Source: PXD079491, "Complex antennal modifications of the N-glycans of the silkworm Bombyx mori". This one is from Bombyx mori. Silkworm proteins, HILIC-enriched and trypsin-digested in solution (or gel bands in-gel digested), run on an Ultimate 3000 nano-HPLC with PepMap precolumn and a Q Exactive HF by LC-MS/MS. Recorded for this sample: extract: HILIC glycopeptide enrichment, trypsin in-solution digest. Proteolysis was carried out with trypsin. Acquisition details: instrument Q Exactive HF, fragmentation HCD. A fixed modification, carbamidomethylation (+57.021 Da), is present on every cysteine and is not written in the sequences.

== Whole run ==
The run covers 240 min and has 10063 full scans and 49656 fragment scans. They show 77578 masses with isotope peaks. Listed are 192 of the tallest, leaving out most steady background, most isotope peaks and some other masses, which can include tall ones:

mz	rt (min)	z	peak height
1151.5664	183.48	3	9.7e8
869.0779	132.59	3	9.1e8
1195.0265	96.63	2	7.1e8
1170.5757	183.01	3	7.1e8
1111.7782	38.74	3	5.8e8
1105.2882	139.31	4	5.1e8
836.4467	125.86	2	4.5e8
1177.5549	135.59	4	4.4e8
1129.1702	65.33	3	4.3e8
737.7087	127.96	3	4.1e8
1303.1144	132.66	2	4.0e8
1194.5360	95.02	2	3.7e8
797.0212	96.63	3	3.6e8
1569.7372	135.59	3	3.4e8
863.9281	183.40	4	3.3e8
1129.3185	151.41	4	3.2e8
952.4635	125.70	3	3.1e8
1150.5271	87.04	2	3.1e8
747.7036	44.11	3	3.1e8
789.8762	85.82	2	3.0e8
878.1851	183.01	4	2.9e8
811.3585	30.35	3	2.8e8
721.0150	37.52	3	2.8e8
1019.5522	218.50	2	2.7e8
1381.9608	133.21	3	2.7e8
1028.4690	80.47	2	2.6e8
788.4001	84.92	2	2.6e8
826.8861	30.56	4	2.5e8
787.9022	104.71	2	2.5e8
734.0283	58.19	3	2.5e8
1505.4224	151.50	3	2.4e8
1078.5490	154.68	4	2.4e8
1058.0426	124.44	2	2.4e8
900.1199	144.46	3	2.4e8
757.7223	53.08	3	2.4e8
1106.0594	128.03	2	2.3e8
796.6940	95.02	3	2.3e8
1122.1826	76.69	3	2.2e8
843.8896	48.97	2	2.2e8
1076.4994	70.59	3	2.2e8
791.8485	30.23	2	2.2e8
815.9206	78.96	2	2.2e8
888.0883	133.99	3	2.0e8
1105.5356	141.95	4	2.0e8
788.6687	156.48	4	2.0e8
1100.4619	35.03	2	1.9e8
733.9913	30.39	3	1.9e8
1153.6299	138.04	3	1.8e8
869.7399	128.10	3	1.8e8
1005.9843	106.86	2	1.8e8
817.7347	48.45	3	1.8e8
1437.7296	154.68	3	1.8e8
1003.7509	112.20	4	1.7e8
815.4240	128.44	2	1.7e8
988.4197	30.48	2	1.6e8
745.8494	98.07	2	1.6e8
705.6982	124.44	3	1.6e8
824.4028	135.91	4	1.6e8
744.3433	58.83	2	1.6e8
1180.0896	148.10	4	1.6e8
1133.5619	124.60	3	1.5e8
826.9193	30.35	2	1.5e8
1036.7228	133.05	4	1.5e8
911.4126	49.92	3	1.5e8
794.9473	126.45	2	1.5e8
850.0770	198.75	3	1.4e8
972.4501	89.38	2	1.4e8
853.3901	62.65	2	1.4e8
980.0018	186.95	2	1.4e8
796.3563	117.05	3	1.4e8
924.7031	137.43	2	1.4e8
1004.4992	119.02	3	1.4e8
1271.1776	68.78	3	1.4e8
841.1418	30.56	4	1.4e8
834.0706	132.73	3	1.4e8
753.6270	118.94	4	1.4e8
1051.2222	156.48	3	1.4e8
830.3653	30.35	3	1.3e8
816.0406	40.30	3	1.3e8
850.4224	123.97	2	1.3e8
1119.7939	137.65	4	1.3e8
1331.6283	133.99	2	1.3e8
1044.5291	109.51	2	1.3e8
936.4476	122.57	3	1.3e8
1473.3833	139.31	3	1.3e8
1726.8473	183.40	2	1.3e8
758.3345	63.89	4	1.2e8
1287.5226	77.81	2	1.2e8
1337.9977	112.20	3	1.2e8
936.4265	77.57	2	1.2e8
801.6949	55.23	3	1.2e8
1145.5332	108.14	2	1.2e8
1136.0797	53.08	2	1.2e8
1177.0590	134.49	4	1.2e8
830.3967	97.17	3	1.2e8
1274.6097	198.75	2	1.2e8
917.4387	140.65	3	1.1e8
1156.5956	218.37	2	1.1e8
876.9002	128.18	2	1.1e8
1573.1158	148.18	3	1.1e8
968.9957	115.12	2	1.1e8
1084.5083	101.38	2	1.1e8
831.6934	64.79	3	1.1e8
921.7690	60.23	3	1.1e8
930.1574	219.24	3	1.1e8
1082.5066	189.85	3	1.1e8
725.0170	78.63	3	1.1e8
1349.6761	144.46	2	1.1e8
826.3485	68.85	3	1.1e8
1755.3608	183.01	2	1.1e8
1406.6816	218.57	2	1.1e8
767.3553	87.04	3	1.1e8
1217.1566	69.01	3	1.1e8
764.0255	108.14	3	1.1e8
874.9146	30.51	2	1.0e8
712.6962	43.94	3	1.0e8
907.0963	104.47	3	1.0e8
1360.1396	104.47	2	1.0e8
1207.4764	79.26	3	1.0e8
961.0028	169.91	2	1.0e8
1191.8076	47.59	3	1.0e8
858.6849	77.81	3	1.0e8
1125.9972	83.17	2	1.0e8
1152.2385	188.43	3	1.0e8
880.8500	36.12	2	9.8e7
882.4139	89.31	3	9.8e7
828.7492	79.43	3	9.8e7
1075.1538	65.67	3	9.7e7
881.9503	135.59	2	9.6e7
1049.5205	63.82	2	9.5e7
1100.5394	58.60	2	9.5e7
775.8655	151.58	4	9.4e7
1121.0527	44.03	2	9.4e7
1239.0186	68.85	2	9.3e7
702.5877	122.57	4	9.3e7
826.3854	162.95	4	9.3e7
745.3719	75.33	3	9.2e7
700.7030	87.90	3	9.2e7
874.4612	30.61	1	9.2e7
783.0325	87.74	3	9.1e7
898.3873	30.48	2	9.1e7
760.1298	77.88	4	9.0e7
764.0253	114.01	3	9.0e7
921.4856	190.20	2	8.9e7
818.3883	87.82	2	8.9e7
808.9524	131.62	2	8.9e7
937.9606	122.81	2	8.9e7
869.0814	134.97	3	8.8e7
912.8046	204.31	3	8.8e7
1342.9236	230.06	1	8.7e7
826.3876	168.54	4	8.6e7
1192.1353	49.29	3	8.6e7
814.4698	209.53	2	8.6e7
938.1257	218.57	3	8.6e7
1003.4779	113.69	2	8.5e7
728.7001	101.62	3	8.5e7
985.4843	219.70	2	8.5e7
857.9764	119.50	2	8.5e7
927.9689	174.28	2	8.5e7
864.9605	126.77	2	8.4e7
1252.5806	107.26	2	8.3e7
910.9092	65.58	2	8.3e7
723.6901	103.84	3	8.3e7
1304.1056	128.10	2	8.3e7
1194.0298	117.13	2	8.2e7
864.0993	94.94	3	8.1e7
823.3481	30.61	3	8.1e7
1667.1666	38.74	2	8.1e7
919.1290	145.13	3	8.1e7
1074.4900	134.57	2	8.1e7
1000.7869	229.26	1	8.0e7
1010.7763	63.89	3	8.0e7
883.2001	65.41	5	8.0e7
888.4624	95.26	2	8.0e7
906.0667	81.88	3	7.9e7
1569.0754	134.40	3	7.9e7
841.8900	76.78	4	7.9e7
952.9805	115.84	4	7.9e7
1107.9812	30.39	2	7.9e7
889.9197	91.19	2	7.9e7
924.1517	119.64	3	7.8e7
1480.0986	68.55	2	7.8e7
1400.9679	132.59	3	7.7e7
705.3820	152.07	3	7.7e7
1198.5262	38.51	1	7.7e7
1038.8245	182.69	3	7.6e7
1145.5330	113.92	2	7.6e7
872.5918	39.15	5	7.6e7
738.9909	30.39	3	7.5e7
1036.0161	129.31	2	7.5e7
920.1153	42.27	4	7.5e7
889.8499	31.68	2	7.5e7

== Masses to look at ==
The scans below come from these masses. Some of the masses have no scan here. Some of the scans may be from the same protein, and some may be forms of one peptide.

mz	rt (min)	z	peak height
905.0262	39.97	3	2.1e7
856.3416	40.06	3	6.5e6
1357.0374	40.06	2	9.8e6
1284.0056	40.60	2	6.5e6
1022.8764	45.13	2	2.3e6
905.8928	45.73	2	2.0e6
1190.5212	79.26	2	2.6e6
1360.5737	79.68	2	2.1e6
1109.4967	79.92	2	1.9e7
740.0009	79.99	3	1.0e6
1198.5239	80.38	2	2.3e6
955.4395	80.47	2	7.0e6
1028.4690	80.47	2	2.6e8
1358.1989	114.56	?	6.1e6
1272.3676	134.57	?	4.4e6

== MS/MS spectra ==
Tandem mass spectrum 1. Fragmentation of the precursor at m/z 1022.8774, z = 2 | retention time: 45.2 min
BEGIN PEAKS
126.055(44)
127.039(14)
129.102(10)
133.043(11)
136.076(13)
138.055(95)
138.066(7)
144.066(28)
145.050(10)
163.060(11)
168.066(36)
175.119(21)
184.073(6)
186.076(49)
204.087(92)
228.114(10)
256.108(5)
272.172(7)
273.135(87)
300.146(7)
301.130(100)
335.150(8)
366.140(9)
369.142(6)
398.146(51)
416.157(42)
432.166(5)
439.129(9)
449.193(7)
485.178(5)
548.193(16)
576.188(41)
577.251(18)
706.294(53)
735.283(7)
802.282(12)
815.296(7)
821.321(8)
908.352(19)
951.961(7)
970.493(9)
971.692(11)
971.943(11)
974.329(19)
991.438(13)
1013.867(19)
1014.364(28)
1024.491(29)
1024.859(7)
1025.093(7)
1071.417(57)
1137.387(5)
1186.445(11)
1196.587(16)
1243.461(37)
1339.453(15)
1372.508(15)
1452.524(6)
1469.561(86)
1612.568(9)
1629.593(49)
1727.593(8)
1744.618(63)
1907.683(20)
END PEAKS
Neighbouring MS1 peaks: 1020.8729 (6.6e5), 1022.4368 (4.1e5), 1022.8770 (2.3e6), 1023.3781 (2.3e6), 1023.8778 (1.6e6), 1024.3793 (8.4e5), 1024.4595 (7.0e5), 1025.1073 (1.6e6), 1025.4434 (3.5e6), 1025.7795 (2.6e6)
Assignments:
133.043 → Imm-C(cam)
136.076 → Imm-Y
175.119 → y(1)
273.135 → a(2)
301.130 → b(2)
335.150 → y(2)
398.146 → b(3)-H2O
416.157 → b(3)
432.166 → y(3)-NH3
439.129 → internal YDC
449.193 → y(3)
548.193 → a(4)
576.188 → b(4)
577.251 → y(4)
706.294 → y(5)
735.283 → y(12)++
802.282 → b(6)
815.296 → y(13)++
821.321 → y(6)
908.352 → y(7)
974.329 → b(8)
1013.867 → prec-H2O++
1014.364 → prec-NH3++
1071.417 → y(8)
1137.387 → b(9)
1186.445 → y(9)
1243.461 → y(10)
1339.453 → b(11)
1372.508 → y(11)
1452.524 → y(12)-NH3
1469.561 → y(12)
1612.568 → y(13)-NH3
1629.593 → y(13)
1727.593 → y(14)-NH3
1744.618 → y(14)
1907.683 → y(15)
Rank 1: HYDCPEGDYSDEQNCR [very high]
Protein: a variant or close relative of Hemolin (A0A8R2R6D9)

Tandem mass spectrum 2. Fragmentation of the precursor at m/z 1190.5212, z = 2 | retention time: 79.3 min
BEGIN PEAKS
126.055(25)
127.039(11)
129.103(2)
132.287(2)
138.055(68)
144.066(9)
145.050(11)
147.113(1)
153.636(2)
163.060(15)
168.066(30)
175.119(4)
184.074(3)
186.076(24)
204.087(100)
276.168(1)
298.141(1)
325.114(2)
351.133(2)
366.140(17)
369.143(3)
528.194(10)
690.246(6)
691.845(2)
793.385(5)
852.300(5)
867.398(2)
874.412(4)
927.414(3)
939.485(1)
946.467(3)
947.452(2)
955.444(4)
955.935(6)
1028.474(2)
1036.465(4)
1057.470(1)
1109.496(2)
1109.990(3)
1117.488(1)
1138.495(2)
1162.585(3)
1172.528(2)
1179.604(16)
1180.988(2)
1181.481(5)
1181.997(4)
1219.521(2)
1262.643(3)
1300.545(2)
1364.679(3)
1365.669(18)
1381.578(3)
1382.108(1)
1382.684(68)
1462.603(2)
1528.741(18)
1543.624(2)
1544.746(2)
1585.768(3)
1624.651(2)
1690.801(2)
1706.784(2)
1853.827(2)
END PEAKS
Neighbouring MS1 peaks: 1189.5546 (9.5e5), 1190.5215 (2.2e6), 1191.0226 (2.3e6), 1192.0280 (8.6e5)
Assignments:
129.103 → y(1)-H2O
138.055 → ox HexNAc fragment
144.066 → ox HexNAc fragment
147.113 → y(1)
168.066 → ox HexNAc-2H2O
186.076 → ox HexNAc-H2O
204.087 → ox HexNAc
298.141 → b(3)-H2O
366.140 → ox HexHexNAc
528.194 → ox Hex2HexNAc
691.845 → Y1++
793.385 → Y2++
874.412 → Y3++
946.467 → b(8)
955.444 → Y4++
1036.465 → Y5++
1179.604 → Y0
1382.684 → Y1
1528.741 → Y1+Fuc
1585.768 → Y2
Rank 1: DSIQFQN(+1200.43)LSK [high]
Protein: Hemolin (A0A8R2R6D9)

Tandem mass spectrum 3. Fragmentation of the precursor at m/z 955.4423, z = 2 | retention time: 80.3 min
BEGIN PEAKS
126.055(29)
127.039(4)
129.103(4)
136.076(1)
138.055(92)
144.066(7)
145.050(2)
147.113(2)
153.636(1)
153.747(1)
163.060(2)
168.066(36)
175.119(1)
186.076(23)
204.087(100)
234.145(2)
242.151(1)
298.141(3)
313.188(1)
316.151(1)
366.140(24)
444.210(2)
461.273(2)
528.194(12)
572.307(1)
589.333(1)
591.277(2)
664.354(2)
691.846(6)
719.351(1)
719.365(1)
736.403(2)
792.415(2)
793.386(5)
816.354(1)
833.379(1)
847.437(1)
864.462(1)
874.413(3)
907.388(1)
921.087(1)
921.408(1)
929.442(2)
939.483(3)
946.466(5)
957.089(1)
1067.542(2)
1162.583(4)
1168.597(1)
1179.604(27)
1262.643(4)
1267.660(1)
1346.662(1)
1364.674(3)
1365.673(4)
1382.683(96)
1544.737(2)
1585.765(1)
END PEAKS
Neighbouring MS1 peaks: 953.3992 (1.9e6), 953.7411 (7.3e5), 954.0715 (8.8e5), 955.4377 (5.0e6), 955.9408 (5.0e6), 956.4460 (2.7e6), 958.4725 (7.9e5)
Assignments:
129.103 → y(1)-H2O
138.055 → ox HexNAc fragment
144.066 → ox HexNAc fragment
147.113 → y(1)
168.066 → ox HexNAc-2H2O
186.076 → ox HexNAc-H2O
204.087 → ox HexNAc
234.145 → y(2)
242.151 → internal IQ
298.141 → b(3)-H2O
316.151 → b(3)
366.140 → ox HexHexNAc
444.210 → b(4)
461.273 → y(4)
528.194 → ox Hex2HexNAc
572.307 → y(5)-NH3
589.333 → y(5)
591.277 → b(5)
691.846 → Y1++
736.403 → y(6)
793.386 → Y2++
816.354 → b(7)-NH3
833.379 → b(7)
847.437 → y(7)-NH3
864.462 → y(7)
874.413 → Y3++
929.442 → b(8)-NH3
946.466 → b(8)
1179.604 → Y0
1382.683 → Y1
1585.765 → Y2
Rank 1: DSIQFQN(+730.26)LSK [high]
Protein: Hemolin (A0A8R2R6D9)

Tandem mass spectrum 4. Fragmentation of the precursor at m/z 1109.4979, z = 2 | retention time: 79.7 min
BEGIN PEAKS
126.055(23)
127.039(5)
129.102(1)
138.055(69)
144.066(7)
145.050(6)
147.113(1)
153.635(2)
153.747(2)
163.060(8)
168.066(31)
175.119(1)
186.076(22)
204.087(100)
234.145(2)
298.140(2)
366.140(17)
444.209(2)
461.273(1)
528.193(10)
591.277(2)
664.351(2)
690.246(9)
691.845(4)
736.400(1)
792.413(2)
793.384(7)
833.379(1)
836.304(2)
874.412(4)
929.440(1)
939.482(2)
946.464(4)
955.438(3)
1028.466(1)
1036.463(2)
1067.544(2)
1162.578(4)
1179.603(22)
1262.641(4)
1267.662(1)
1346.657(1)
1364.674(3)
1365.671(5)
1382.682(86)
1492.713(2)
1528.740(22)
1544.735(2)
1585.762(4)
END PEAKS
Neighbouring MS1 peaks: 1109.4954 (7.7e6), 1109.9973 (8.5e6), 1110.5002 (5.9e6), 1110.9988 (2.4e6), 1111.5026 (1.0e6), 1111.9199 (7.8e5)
Assignments:
129.102 → y(1)-H2O
138.055 → ox HexNAc fragment
144.066 → ox HexNAc fragment
147.113 → y(1)
168.066 → ox HexNAc-2H2O
186.076 → ox HexNAc-H2O
204.087 → ox HexNAc
234.145 → y(2)
298.140 → b(3)-H2O
366.140 → ox HexHexNAc
444.209 → b(4)
461.273 → y(4)
528.193 → ox Hex2HexNAc
591.277 → b(5)
691.845 → Y1++
736.400 → y(6)
793.384 → Y2++
833.379 → b(7)
874.412 → Y3++
929.440 → b(8)-NH3
946.464 → b(8)
955.438 → Y4++
1036.463 → Y5++
1179.603 → Y0
1382.682 → Y1
1528.740 → Y1+Fuc
1585.762 → Y2
Rank 1: DSIQFQN(+1038.38)LSK [high]
Protein: Hemolin (A0A8R2R6D9)

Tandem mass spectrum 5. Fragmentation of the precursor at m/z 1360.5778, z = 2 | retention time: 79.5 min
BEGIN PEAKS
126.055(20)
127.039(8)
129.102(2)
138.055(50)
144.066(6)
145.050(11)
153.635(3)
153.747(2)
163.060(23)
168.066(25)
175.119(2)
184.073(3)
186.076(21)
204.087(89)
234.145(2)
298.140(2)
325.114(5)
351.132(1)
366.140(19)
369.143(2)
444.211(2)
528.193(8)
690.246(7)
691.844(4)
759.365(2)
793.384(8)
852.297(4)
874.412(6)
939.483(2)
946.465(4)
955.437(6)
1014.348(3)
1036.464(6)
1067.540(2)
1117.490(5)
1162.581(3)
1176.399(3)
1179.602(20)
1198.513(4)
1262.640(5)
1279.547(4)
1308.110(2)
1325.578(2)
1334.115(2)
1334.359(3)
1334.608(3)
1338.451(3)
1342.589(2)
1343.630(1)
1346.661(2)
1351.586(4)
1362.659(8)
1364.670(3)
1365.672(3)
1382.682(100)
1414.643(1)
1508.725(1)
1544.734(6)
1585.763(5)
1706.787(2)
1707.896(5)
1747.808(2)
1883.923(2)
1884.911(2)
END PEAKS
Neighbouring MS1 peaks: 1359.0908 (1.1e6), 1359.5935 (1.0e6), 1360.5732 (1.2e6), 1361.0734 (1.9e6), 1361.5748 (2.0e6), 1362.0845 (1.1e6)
Assignments:
129.102 → y(1)-H2O
138.055 → ox HexNAc fragment
144.066 → ox HexNAc fragment
168.066 → ox HexNAc-2H2O
186.076 → ox HexNAc-H2O
204.087 → ox HexNAc
234.145 → y(2)
298.140 → b(3)-H2O
366.140 → ox HexHexNAc
444.211 → b(4)
528.193 → ox Hex2HexNAc
691.844 → Y1++
793.384 → Y2++
874.412 → Y3++
946.465 → b(8)
955.437 → Y4++
1036.464 → Y5++
1179.602 → Y0
1382.682 → Y1
1585.763 → Y2
1747.808 → Y3
Rank 1: DSIQFQNLSK, glycosylated (about 1541 Da of glycan, composition uncertain) [high]
Protein: Hemolin (A0A8R2R6D9)

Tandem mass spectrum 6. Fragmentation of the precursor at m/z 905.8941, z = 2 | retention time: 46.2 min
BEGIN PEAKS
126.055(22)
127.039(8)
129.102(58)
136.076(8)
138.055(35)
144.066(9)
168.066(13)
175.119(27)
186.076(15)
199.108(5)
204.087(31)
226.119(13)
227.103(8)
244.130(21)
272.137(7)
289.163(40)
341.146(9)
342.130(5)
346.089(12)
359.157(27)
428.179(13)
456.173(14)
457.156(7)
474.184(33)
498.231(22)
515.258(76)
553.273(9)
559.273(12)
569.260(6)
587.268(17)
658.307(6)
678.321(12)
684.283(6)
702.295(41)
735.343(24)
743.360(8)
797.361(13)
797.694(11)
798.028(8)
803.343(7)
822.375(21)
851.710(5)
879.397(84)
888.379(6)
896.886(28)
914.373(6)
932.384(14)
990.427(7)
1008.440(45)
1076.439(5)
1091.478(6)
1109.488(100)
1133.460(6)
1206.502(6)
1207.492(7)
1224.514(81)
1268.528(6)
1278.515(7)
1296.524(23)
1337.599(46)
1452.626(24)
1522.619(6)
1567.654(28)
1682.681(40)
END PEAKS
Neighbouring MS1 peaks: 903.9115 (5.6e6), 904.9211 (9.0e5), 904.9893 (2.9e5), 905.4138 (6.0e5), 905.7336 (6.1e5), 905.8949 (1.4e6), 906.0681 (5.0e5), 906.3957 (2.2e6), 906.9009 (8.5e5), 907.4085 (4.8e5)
Assignments:
136.076 → Imm-Y
175.119 → y(1)
226.119 → b(2)-H2O
227.103 → b(2)-NH3
244.130 → b(2)
272.137 → y(2)-NH3
289.163 → y(2)
341.146 → b(3)-H2O
342.130 → b(3)-NH3
346.089 → internal DDD
359.157 → b(3)
456.173 → b(4)-H2O
457.156 → b(4)-NH3
474.184 → b(4)
498.231 → y(4)-NH3
515.258 → y(4)
559.273 → a(5)
569.260 → b(5)-H2O
587.268 → b(5)
678.321 → y(5)
684.283 → b(6)-H2O
702.295 → b(6)
735.343 → y(6)
803.343 → b(7)
822.375 → y(7)
879.397 → y(8)
896.886 → prec-H2O++
914.373 → b(8)-H2O
932.384 → b(8)
990.427 → y(9)-H2O
1008.440 → y(9)
1076.439 → b(10)
1091.478 → y(10)-H2O
1109.488 → y(10)
1133.460 → b(11)
1206.502 → y(11)-H2O
1207.492 → y(11)-NH3
1224.514 → y(11)
1268.528 → a(12)
1278.515 → b(12)-H2O
1296.524 → b(12)
1337.599 → y(12)
1452.626 → y(13)
1522.619 → b(14)
1567.654 → y(14)
1682.681 → y(15)
Rank 1: KDDDLDTEGSGYPENR [very high]
Protein: Hemolin (A0A8R2R6D9)

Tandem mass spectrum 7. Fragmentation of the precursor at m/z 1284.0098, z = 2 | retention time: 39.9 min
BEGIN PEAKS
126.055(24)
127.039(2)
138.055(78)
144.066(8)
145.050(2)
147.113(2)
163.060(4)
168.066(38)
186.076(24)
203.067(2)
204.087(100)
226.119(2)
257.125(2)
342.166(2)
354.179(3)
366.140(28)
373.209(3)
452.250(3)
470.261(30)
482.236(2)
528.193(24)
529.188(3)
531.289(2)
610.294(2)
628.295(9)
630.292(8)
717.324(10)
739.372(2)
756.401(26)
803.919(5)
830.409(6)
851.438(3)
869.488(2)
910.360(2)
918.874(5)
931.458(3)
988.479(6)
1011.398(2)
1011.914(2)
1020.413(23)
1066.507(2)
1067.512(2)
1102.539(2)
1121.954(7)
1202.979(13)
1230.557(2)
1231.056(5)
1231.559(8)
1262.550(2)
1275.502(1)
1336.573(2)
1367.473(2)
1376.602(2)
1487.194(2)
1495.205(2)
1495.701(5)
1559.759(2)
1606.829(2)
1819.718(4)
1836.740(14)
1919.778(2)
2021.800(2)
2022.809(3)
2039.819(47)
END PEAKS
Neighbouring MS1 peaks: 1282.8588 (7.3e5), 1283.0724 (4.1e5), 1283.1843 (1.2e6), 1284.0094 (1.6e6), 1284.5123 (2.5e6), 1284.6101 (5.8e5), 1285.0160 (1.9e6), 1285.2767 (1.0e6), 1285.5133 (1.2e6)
Assignments:
138.055 → ox HexNAc fragment
144.066 → ox HexNAc fragment
147.113 → y(1)
168.066 → ox HexNAc-2H2O
186.076 → ox HexNAc-H2O
203.067 → b(2)
204.087 → ox HexNAc
366.140 → ox HexHexNAc
373.209 → y(3)
452.250 → y(4)-H2O
470.261 → y(4)
528.193 → ox Hex2HexNAc
630.292 → y(5)
717.324 → y(6)
830.409 → y(7)
918.874 → Y0++
931.458 → y(8)
988.479 → y(9)
1020.413 → Y1++
1121.954 → Y2++
1202.979 → Y3++
1262.550 → y(11)
1367.473 → b(12)
1376.602 → y(12)
1836.740 → Y0
2039.819 → Y1
Rank 1: SDEENCN(+730.26)GTLSCPPEK [high]
Protein: a variant or close relative of Hemolin (A0A8R2R6D9)

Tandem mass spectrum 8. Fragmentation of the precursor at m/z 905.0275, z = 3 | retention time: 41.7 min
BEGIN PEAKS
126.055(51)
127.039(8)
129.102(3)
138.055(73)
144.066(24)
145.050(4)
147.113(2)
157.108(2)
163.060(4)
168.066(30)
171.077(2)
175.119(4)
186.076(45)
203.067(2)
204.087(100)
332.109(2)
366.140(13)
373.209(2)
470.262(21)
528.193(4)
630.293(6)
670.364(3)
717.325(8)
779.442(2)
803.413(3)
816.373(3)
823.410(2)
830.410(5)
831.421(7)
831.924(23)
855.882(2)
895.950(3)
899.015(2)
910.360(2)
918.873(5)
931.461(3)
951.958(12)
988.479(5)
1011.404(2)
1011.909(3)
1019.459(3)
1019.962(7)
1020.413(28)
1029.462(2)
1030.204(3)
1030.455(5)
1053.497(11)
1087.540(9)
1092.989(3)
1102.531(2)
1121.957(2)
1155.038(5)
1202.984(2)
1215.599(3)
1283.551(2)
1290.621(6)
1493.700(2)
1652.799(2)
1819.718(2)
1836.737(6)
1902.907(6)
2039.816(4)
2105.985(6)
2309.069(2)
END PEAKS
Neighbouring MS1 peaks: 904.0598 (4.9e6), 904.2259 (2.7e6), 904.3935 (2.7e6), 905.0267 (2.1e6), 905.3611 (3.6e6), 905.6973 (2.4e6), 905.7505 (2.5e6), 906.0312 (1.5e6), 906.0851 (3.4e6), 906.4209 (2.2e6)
Assignments:
129.102 → y(1)-H2O
138.055 → ox HexNAc fragment
144.066 → ox HexNAc fragment
147.113 → y(1)
168.066 → ox HexNAc-2H2O
186.076 → ox HexNAc-H2O
203.067 → b(2)
204.087 → ox HexNAc
332.109 → b(3)
366.140 → ox HexHexNAc
373.209 → y(3)
470.262 → y(4)
528.193 → ox Hex2HexNAc
630.293 → y(5)
717.325 → y(6)
830.410 → y(7)
918.873 → Y0++
931.461 → y(8)
988.479 → y(9)
1020.413 → Y1++
1102.531 → y(10)
1121.957 → Y2++
1202.984 → Y3++
1836.737 → Y0
2039.816 → Y1
Rank 1: SDEENCNGTLSCPPEK with an N-glycan of about 876 Da, composition not settled [high]
Protein: a variant or close relative of Hemolin (A0A8R2R6D9)

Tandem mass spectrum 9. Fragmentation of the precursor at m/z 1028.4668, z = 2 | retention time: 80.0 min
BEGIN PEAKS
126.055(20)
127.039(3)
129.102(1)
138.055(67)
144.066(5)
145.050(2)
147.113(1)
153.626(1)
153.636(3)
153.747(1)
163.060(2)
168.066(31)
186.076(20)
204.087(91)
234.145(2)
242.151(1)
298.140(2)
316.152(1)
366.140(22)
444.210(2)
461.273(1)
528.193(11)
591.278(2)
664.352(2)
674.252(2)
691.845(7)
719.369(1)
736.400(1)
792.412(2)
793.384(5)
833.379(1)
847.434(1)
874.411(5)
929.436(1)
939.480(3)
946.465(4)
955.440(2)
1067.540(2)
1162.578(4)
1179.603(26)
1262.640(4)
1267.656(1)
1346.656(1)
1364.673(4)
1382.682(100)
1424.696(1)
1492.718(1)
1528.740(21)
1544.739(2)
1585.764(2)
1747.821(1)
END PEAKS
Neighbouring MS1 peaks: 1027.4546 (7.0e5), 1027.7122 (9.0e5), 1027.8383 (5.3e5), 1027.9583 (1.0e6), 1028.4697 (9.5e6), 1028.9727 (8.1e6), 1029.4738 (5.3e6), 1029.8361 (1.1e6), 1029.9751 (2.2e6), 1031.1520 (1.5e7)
Assignments:
129.102 → y(1)-H2O
138.055 → ox HexNAc fragment
144.066 → ox HexNAc fragment
147.113 → y(1)
168.066 → ox HexNAc-2H2O
186.076 → ox HexNAc-H2O
204.087 → ox HexNAc
234.145 → y(2)
242.151 → internal IQ
298.140 → b(3)-H2O
316.152 → b(3)
366.140 → ox HexHexNAc
444.210 → b(4)
461.273 → y(4)
528.193 → ox Hex2HexNAc
591.278 → b(5)
691.845 → Y1++
719.369 → y(6)-NH3
736.400 → y(6)
793.384 → Y2++
833.379 → b(7)
847.434 → y(7)-NH3
874.411 → Y3++
929.436 → b(8)-NH3
946.465 → b(8)
955.440 → Y4++
1179.603 → Y0
1382.682 → Y1
1528.740 → Y1+Fuc
1585.764 → Y2
1747.821 → Y3
Rank 1: DSIQFQN(+876.32)LSK [high]
Protein: Hemolin (A0A8R2R6D9)

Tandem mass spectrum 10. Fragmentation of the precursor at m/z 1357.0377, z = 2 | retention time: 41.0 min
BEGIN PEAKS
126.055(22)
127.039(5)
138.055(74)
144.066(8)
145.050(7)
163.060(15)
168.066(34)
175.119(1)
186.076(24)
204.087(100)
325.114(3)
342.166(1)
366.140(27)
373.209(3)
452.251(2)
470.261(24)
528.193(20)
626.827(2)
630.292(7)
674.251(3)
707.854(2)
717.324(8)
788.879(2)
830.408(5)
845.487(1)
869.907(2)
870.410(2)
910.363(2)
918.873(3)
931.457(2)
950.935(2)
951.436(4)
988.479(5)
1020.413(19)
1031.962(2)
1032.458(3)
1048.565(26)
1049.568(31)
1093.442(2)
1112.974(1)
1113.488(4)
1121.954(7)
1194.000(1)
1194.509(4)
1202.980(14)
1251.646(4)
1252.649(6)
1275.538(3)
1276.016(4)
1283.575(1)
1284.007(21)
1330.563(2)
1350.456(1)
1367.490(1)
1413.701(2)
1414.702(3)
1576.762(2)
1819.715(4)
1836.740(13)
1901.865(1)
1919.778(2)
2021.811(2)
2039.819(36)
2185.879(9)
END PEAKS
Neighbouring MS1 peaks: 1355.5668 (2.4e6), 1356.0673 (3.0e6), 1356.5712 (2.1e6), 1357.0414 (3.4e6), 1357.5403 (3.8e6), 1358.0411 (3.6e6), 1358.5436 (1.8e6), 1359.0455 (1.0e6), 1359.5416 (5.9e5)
Assignments:
138.055 → ox HexNAc fragment
144.066 → ox HexNAc fragment
168.066 → ox HexNAc-2H2O
186.076 → ox HexNAc-H2O
204.087 → ox HexNAc
366.140 → ox HexHexNAc
373.209 → y(3)
452.251 → y(4)-H2O
470.261 → y(4)
528.193 → ox Hex2HexNAc
630.292 → y(5)
717.324 → y(6)
830.408 → y(7)
918.873 → Y0++
931.457 → y(8)
988.479 → y(9)
1020.413 → Y1++
1093.442 → Y1+Fuc++
1121.954 → Y2++
1202.980 → Y3++
1284.007 → Y4++
1350.456 → b(12)-NH3
1367.490 → b(12)
1836.740 → Y0
2039.819 → Y1
2185.879 → Y1+Fuc
Rank 1: SDEENCN(+876.32)GTLSCPPEK [high]
Protein: a variant or close relative of Hemolin (A0A8R2R6D9)

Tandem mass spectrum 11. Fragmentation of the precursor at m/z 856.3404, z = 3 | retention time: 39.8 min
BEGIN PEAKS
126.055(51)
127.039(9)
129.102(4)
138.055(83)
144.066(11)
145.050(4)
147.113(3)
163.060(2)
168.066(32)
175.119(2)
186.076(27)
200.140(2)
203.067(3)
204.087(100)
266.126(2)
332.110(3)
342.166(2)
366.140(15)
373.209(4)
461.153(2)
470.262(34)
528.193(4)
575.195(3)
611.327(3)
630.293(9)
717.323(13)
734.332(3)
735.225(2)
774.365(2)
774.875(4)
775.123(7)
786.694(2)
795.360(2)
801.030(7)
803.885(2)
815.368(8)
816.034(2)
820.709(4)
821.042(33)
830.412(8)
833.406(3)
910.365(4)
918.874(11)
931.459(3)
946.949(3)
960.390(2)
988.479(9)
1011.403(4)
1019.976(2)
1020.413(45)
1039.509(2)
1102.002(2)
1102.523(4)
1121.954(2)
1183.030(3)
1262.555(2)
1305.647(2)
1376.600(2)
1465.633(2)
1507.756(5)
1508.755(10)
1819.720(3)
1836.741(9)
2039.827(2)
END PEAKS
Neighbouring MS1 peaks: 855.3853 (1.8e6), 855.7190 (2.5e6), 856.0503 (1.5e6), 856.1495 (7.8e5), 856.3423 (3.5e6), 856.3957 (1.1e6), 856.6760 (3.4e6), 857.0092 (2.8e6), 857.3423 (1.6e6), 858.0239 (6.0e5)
Assignments:
129.102 → y(1)-H2O
138.055 → ox HexNAc fragment
144.066 → ox HexNAc fragment
147.113 → y(1)
168.066 → ox HexNAc-2H2O
186.076 → ox HexNAc-H2O
203.067 → b(2)
204.087 → ox HexNAc
332.110 → b(3)
366.140 → ox HexHexNAc
373.209 → y(3)
461.153 → b(4)
470.262 → y(4)
528.193 → ox Hex2HexNAc
575.195 → b(5)
630.293 → y(5)
717.323 → y(6)
735.225 → b(6)
830.412 → y(7)
918.874 → Y0++
931.459 → y(8)
988.479 → y(9)
1020.413 → Y1++
1102.523 → y(10)
1121.954 → Y2++
1262.555 → y(11)
1376.600 → y(12)
1836.741 → Y0
2039.827 → Y1
Rank 1: SDEENCN(+730.26)GTLSCPPEK [high]
Protein: a variant or close relative of Hemolin (A0A8R2R6D9)

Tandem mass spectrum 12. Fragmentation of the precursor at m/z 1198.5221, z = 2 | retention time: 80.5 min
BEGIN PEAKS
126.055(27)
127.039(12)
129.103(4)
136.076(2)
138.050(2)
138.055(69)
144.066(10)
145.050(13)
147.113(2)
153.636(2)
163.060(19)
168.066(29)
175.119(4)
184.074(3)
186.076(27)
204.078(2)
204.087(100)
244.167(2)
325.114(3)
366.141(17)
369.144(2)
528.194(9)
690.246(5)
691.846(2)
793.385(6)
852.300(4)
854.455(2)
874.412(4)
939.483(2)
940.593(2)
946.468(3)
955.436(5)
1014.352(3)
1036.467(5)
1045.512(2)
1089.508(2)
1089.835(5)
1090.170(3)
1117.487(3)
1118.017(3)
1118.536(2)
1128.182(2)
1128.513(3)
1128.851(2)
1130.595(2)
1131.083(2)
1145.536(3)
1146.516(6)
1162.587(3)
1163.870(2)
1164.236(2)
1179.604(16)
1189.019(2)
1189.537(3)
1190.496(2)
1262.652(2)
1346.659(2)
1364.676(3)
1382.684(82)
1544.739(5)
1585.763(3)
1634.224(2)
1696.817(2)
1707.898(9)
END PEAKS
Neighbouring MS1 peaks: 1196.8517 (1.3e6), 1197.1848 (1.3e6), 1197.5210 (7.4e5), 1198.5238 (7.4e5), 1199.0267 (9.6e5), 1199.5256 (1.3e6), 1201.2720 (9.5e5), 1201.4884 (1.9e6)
Assignments:
129.103 → y(1)-H2O
138.055 → ox HexNAc fragment
144.066 → ox HexNAc fragment
147.113 → y(1)
168.066 → ox HexNAc-2H2O
186.076 → ox HexNAc-H2O
204.087 → ox HexNAc
366.141 → ox HexHexNAc
528.194 → ox Hex2HexNAc
691.846 → Y1++
793.385 → Y2++
874.412 → Y3++
946.468 → b(8)
955.436 → Y4++
1036.467 → Y5++
1179.604 → Y0
1382.684 → Y1
1585.763 → Y2
Rank 1: DSIQFQN(+1216.42)LSK [high]
Protein: Hemolin (A0A8R2R6D9)

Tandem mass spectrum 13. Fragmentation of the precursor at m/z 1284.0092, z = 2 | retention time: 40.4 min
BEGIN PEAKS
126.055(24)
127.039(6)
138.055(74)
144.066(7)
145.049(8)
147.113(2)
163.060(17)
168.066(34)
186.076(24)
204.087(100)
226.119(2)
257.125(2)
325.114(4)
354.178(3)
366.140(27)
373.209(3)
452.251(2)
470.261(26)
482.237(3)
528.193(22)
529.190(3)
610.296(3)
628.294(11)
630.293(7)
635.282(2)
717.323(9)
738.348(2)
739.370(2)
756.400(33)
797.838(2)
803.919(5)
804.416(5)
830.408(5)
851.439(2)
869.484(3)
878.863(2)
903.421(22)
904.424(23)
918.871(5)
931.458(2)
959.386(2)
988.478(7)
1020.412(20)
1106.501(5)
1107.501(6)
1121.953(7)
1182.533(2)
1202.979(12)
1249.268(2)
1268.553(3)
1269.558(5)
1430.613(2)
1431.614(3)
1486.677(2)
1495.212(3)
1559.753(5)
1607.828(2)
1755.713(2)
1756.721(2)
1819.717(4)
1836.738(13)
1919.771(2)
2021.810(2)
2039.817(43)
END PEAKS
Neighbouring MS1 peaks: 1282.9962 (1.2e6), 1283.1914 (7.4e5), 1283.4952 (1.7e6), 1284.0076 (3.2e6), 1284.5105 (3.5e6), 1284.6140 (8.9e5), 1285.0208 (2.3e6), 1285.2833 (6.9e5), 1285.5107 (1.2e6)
Assignments:
138.055 → ox HexNAc fragment
144.066 → ox HexNAc fragment
147.113 → y(1)
168.066 → ox HexNAc-2H2O
186.076 → ox HexNAc-H2O
204.087 → ox HexNAc
366.140 → ox HexHexNAc
373.209 → y(3)
452.251 → y(4)-H2O
470.261 → y(4)
528.193 → ox Hex2HexNAc
630.293 → y(5)
717.323 → y(6)
830.408 → y(7)
918.871 → Y0++
931.458 → y(8)
988.478 → y(9)
1020.412 → Y1++
1121.953 → Y2++
1202.979 → Y3++
1836.738 → Y0
2039.817 → Y1
Rank 1: SDEENCN(+730.26)GTLSCPPEK [high]
Protein: a variant or close relative of Hemolin (A0A8R2R6D9)

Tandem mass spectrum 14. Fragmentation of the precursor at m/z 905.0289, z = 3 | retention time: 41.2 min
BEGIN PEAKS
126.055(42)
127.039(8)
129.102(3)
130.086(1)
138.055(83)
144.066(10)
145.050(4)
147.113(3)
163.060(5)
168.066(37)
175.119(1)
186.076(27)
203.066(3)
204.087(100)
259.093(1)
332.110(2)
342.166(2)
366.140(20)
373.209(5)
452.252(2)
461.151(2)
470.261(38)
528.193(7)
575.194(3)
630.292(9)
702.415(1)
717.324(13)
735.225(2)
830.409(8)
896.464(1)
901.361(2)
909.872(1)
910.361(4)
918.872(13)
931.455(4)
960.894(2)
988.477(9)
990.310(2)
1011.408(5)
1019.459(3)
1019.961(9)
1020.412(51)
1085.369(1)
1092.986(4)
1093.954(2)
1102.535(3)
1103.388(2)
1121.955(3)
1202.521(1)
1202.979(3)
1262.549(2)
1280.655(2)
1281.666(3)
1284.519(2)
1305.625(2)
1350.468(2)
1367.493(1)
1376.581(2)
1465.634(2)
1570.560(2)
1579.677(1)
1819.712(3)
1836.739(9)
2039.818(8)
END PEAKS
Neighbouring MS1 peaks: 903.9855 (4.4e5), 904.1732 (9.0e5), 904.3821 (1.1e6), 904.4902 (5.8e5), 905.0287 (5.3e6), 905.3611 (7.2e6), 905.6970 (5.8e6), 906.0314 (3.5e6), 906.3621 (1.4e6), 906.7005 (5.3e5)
Assignments:
129.102 → y(1)-H2O
130.086 → y(1)-NH3
138.055 → ox HexNAc fragment
144.066 → ox HexNAc fragment
147.113 → y(1)
168.066 → ox HexNAc-2H2O
186.076 → ox HexNAc-H2O
203.066 → b(2)
204.087 → ox HexNAc
259.093 → internal EE
332.110 → b(3)
366.140 → ox HexHexNAc
373.209 → y(3)
452.252 → y(4)-H2O
461.151 → b(4)
470.261 → y(4)
528.193 → ox Hex2HexNAc
575.194 → b(5)
630.292 → y(5)
717.324 → y(6)
735.225 → b(6)
830.409 → y(7)
918.872 → Y0++
931.455 → y(8)
988.477 → y(9)
990.310 → b(9)-NH3
1020.412 → Y1++
1103.388 → b(10)-NH3
1121.955 → Y2++
1202.979 → Y3++
1262.549 → y(11)
1350.468 → b(12)-NH3
1367.493 → b(12)
1836.739 → Y0
2039.818 → Y1
Rank 1: SDEENCNGTLSCPPEK carrying about 876 Da of N-glycan of unsettled composition [high]
Protein: a variant or close relative of Hemolin (A0A8R2R6D9)

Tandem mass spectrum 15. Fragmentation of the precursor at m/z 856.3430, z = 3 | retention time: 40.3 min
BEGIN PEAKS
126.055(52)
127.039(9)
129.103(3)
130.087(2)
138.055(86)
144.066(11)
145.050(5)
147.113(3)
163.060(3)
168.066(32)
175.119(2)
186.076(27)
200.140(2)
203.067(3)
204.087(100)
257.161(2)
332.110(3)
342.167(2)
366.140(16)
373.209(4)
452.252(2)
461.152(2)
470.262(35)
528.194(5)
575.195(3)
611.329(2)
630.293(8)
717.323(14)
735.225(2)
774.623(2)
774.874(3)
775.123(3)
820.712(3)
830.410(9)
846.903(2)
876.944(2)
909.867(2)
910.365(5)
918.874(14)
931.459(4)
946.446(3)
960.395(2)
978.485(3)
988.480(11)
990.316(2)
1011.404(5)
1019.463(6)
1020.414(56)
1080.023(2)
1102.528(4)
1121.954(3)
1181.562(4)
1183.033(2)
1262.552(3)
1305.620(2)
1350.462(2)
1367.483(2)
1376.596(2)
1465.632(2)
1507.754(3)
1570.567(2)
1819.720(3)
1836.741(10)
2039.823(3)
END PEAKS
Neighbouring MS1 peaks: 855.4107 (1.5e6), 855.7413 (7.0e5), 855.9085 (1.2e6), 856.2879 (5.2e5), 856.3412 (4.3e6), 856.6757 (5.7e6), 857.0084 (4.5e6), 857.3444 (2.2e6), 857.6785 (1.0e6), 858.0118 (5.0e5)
Assignments:
129.103 → y(1)-H2O
130.087 → y(1)-NH3
138.055 → ox HexNAc fragment
144.066 → ox HexNAc fragment
147.113 → y(1)
168.066 → ox HexNAc-2H2O
186.076 → ox HexNAc-H2O
203.067 → b(2)
204.087 → ox HexNAc
332.110 → b(3)
366.140 → ox HexHexNAc
373.209 → y(3)
452.252 → y(4)-H2O
461.152 → b(4)
470.262 → y(4)
528.194 → ox Hex2HexNAc
575.195 → b(5)
630.293 → y(5)
717.323 → y(6)
735.225 → b(6)
830.410 → y(7)
918.874 → Y0++
931.459 → y(8)
988.480 → y(9)
990.316 → b(9)-NH3
1020.414 → Y1++
1102.528 → y(10)
1121.954 → Y2++
1262.552 → y(11)
1350.462 → b(12)-NH3
1367.483 → b(12)
1376.596 → y(12)
1836.741 → Y0
2039.823 → Y1
Rank 1: SDEENCN(+730.26)GTLSCPPEK [high]
Protein: a variant or close relative of Hemolin (A0A8R2R6D9)

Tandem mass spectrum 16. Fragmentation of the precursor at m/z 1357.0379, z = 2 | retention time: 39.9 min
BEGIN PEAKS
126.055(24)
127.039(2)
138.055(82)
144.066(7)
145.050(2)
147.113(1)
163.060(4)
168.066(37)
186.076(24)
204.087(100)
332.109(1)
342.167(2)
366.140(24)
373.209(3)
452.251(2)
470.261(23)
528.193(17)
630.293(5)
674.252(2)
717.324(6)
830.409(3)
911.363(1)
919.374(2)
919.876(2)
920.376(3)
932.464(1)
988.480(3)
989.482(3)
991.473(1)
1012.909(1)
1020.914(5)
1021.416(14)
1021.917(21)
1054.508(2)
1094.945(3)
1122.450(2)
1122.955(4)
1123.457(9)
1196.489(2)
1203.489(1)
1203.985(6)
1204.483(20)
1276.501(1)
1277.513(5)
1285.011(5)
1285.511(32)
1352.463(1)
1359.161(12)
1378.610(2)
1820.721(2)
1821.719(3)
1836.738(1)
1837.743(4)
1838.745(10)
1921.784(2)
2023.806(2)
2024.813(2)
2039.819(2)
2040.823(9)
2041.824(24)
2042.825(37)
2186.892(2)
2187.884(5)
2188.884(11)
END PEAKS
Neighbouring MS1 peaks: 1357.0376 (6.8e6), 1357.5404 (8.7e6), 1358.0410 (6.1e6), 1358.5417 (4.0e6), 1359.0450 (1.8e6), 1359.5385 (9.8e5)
Assignments:
138.055 → ox HexNAc fragment
144.066 → ox HexNAc fragment
147.113 → y(1)
168.066 → ox HexNAc-2H2O
186.076 → ox HexNAc-H2O
204.087 → ox HexNAc
332.109 → b(3)
366.140 → ox HexHexNAc
373.209 → y(3)
452.251 → y(4)-H2O
470.261 → y(4)
528.193 → ox Hex2HexNAc
630.293 → y(5)
717.324 → y(6)
830.409 → y(7)
988.480 → y(9)
1836.738 → Y0
2039.819 → Y1
Rank 1: SDEENCNGTLSCPPEK with an N-glycan of about 876 Da, composition not settled [high]
Protein: a variant or close relative of Hemolin (A0A8R2R6D9)

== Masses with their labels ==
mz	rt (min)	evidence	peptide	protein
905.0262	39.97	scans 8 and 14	SDEENCNGTLSCPPEK with an N-glycan of about 876 Da, composition not settled	a variant or close relative of Hemolin (A0A8R2R6D9)
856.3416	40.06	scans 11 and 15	SDEENCN(+730.26)GTLSCPPEK	a variant or close relative of Hemolin (A0A8R2R6D9)
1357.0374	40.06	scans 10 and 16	SDEENCN(+876.32)GTLSCPPEK	a variant or close relative of Hemolin (A0A8R2R6D9)
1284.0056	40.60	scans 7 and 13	SDEENCN(+730.26)GTLSCPPEK	a variant or close relative of Hemolin (A0A8R2R6D9)
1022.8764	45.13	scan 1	HYDCPEGDYSDEQNCR	a variant or close relative of Hemolin (A0A8R2R6D9)
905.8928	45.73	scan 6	KDDDLDTEGSGYPENR	Hemolin (A0A8R2R6D9)
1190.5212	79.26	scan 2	DSIQFQN(+1200.43)LSK	Hemolin (A0A8R2R6D9)
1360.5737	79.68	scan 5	DSIQFQNLSK plus an N-glycan near 1541 Da; its composition is open	Hemolin (A0A8R2R6D9)
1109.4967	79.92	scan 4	DSIQFQN(+1038.38)LSK	Hemolin (A0A8R2R6D9)
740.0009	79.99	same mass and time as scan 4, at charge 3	DSIQFQN(+1038.38)LSK	Hemolin (A0A8R2R6D9)
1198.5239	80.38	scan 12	DSIQFQN(+1216.42)LSK	Hemolin (A0A8R2R6D9)
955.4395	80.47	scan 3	DSIQFQN(+730.26)LSK	Hemolin (A0A8R2R6D9)
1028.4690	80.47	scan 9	DSIQFQN(+876.32)LSK	Hemolin (A0A8R2R6D9)
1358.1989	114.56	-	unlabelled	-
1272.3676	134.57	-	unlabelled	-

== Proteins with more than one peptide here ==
- Scans 1, 2, 3, 4, 5, 6, 7, 8, 9, 10, 11, 12, 13, 14, 15 and 16: 4 peptides of Hemolin (A0A8R2R6D9) or of its close relatives.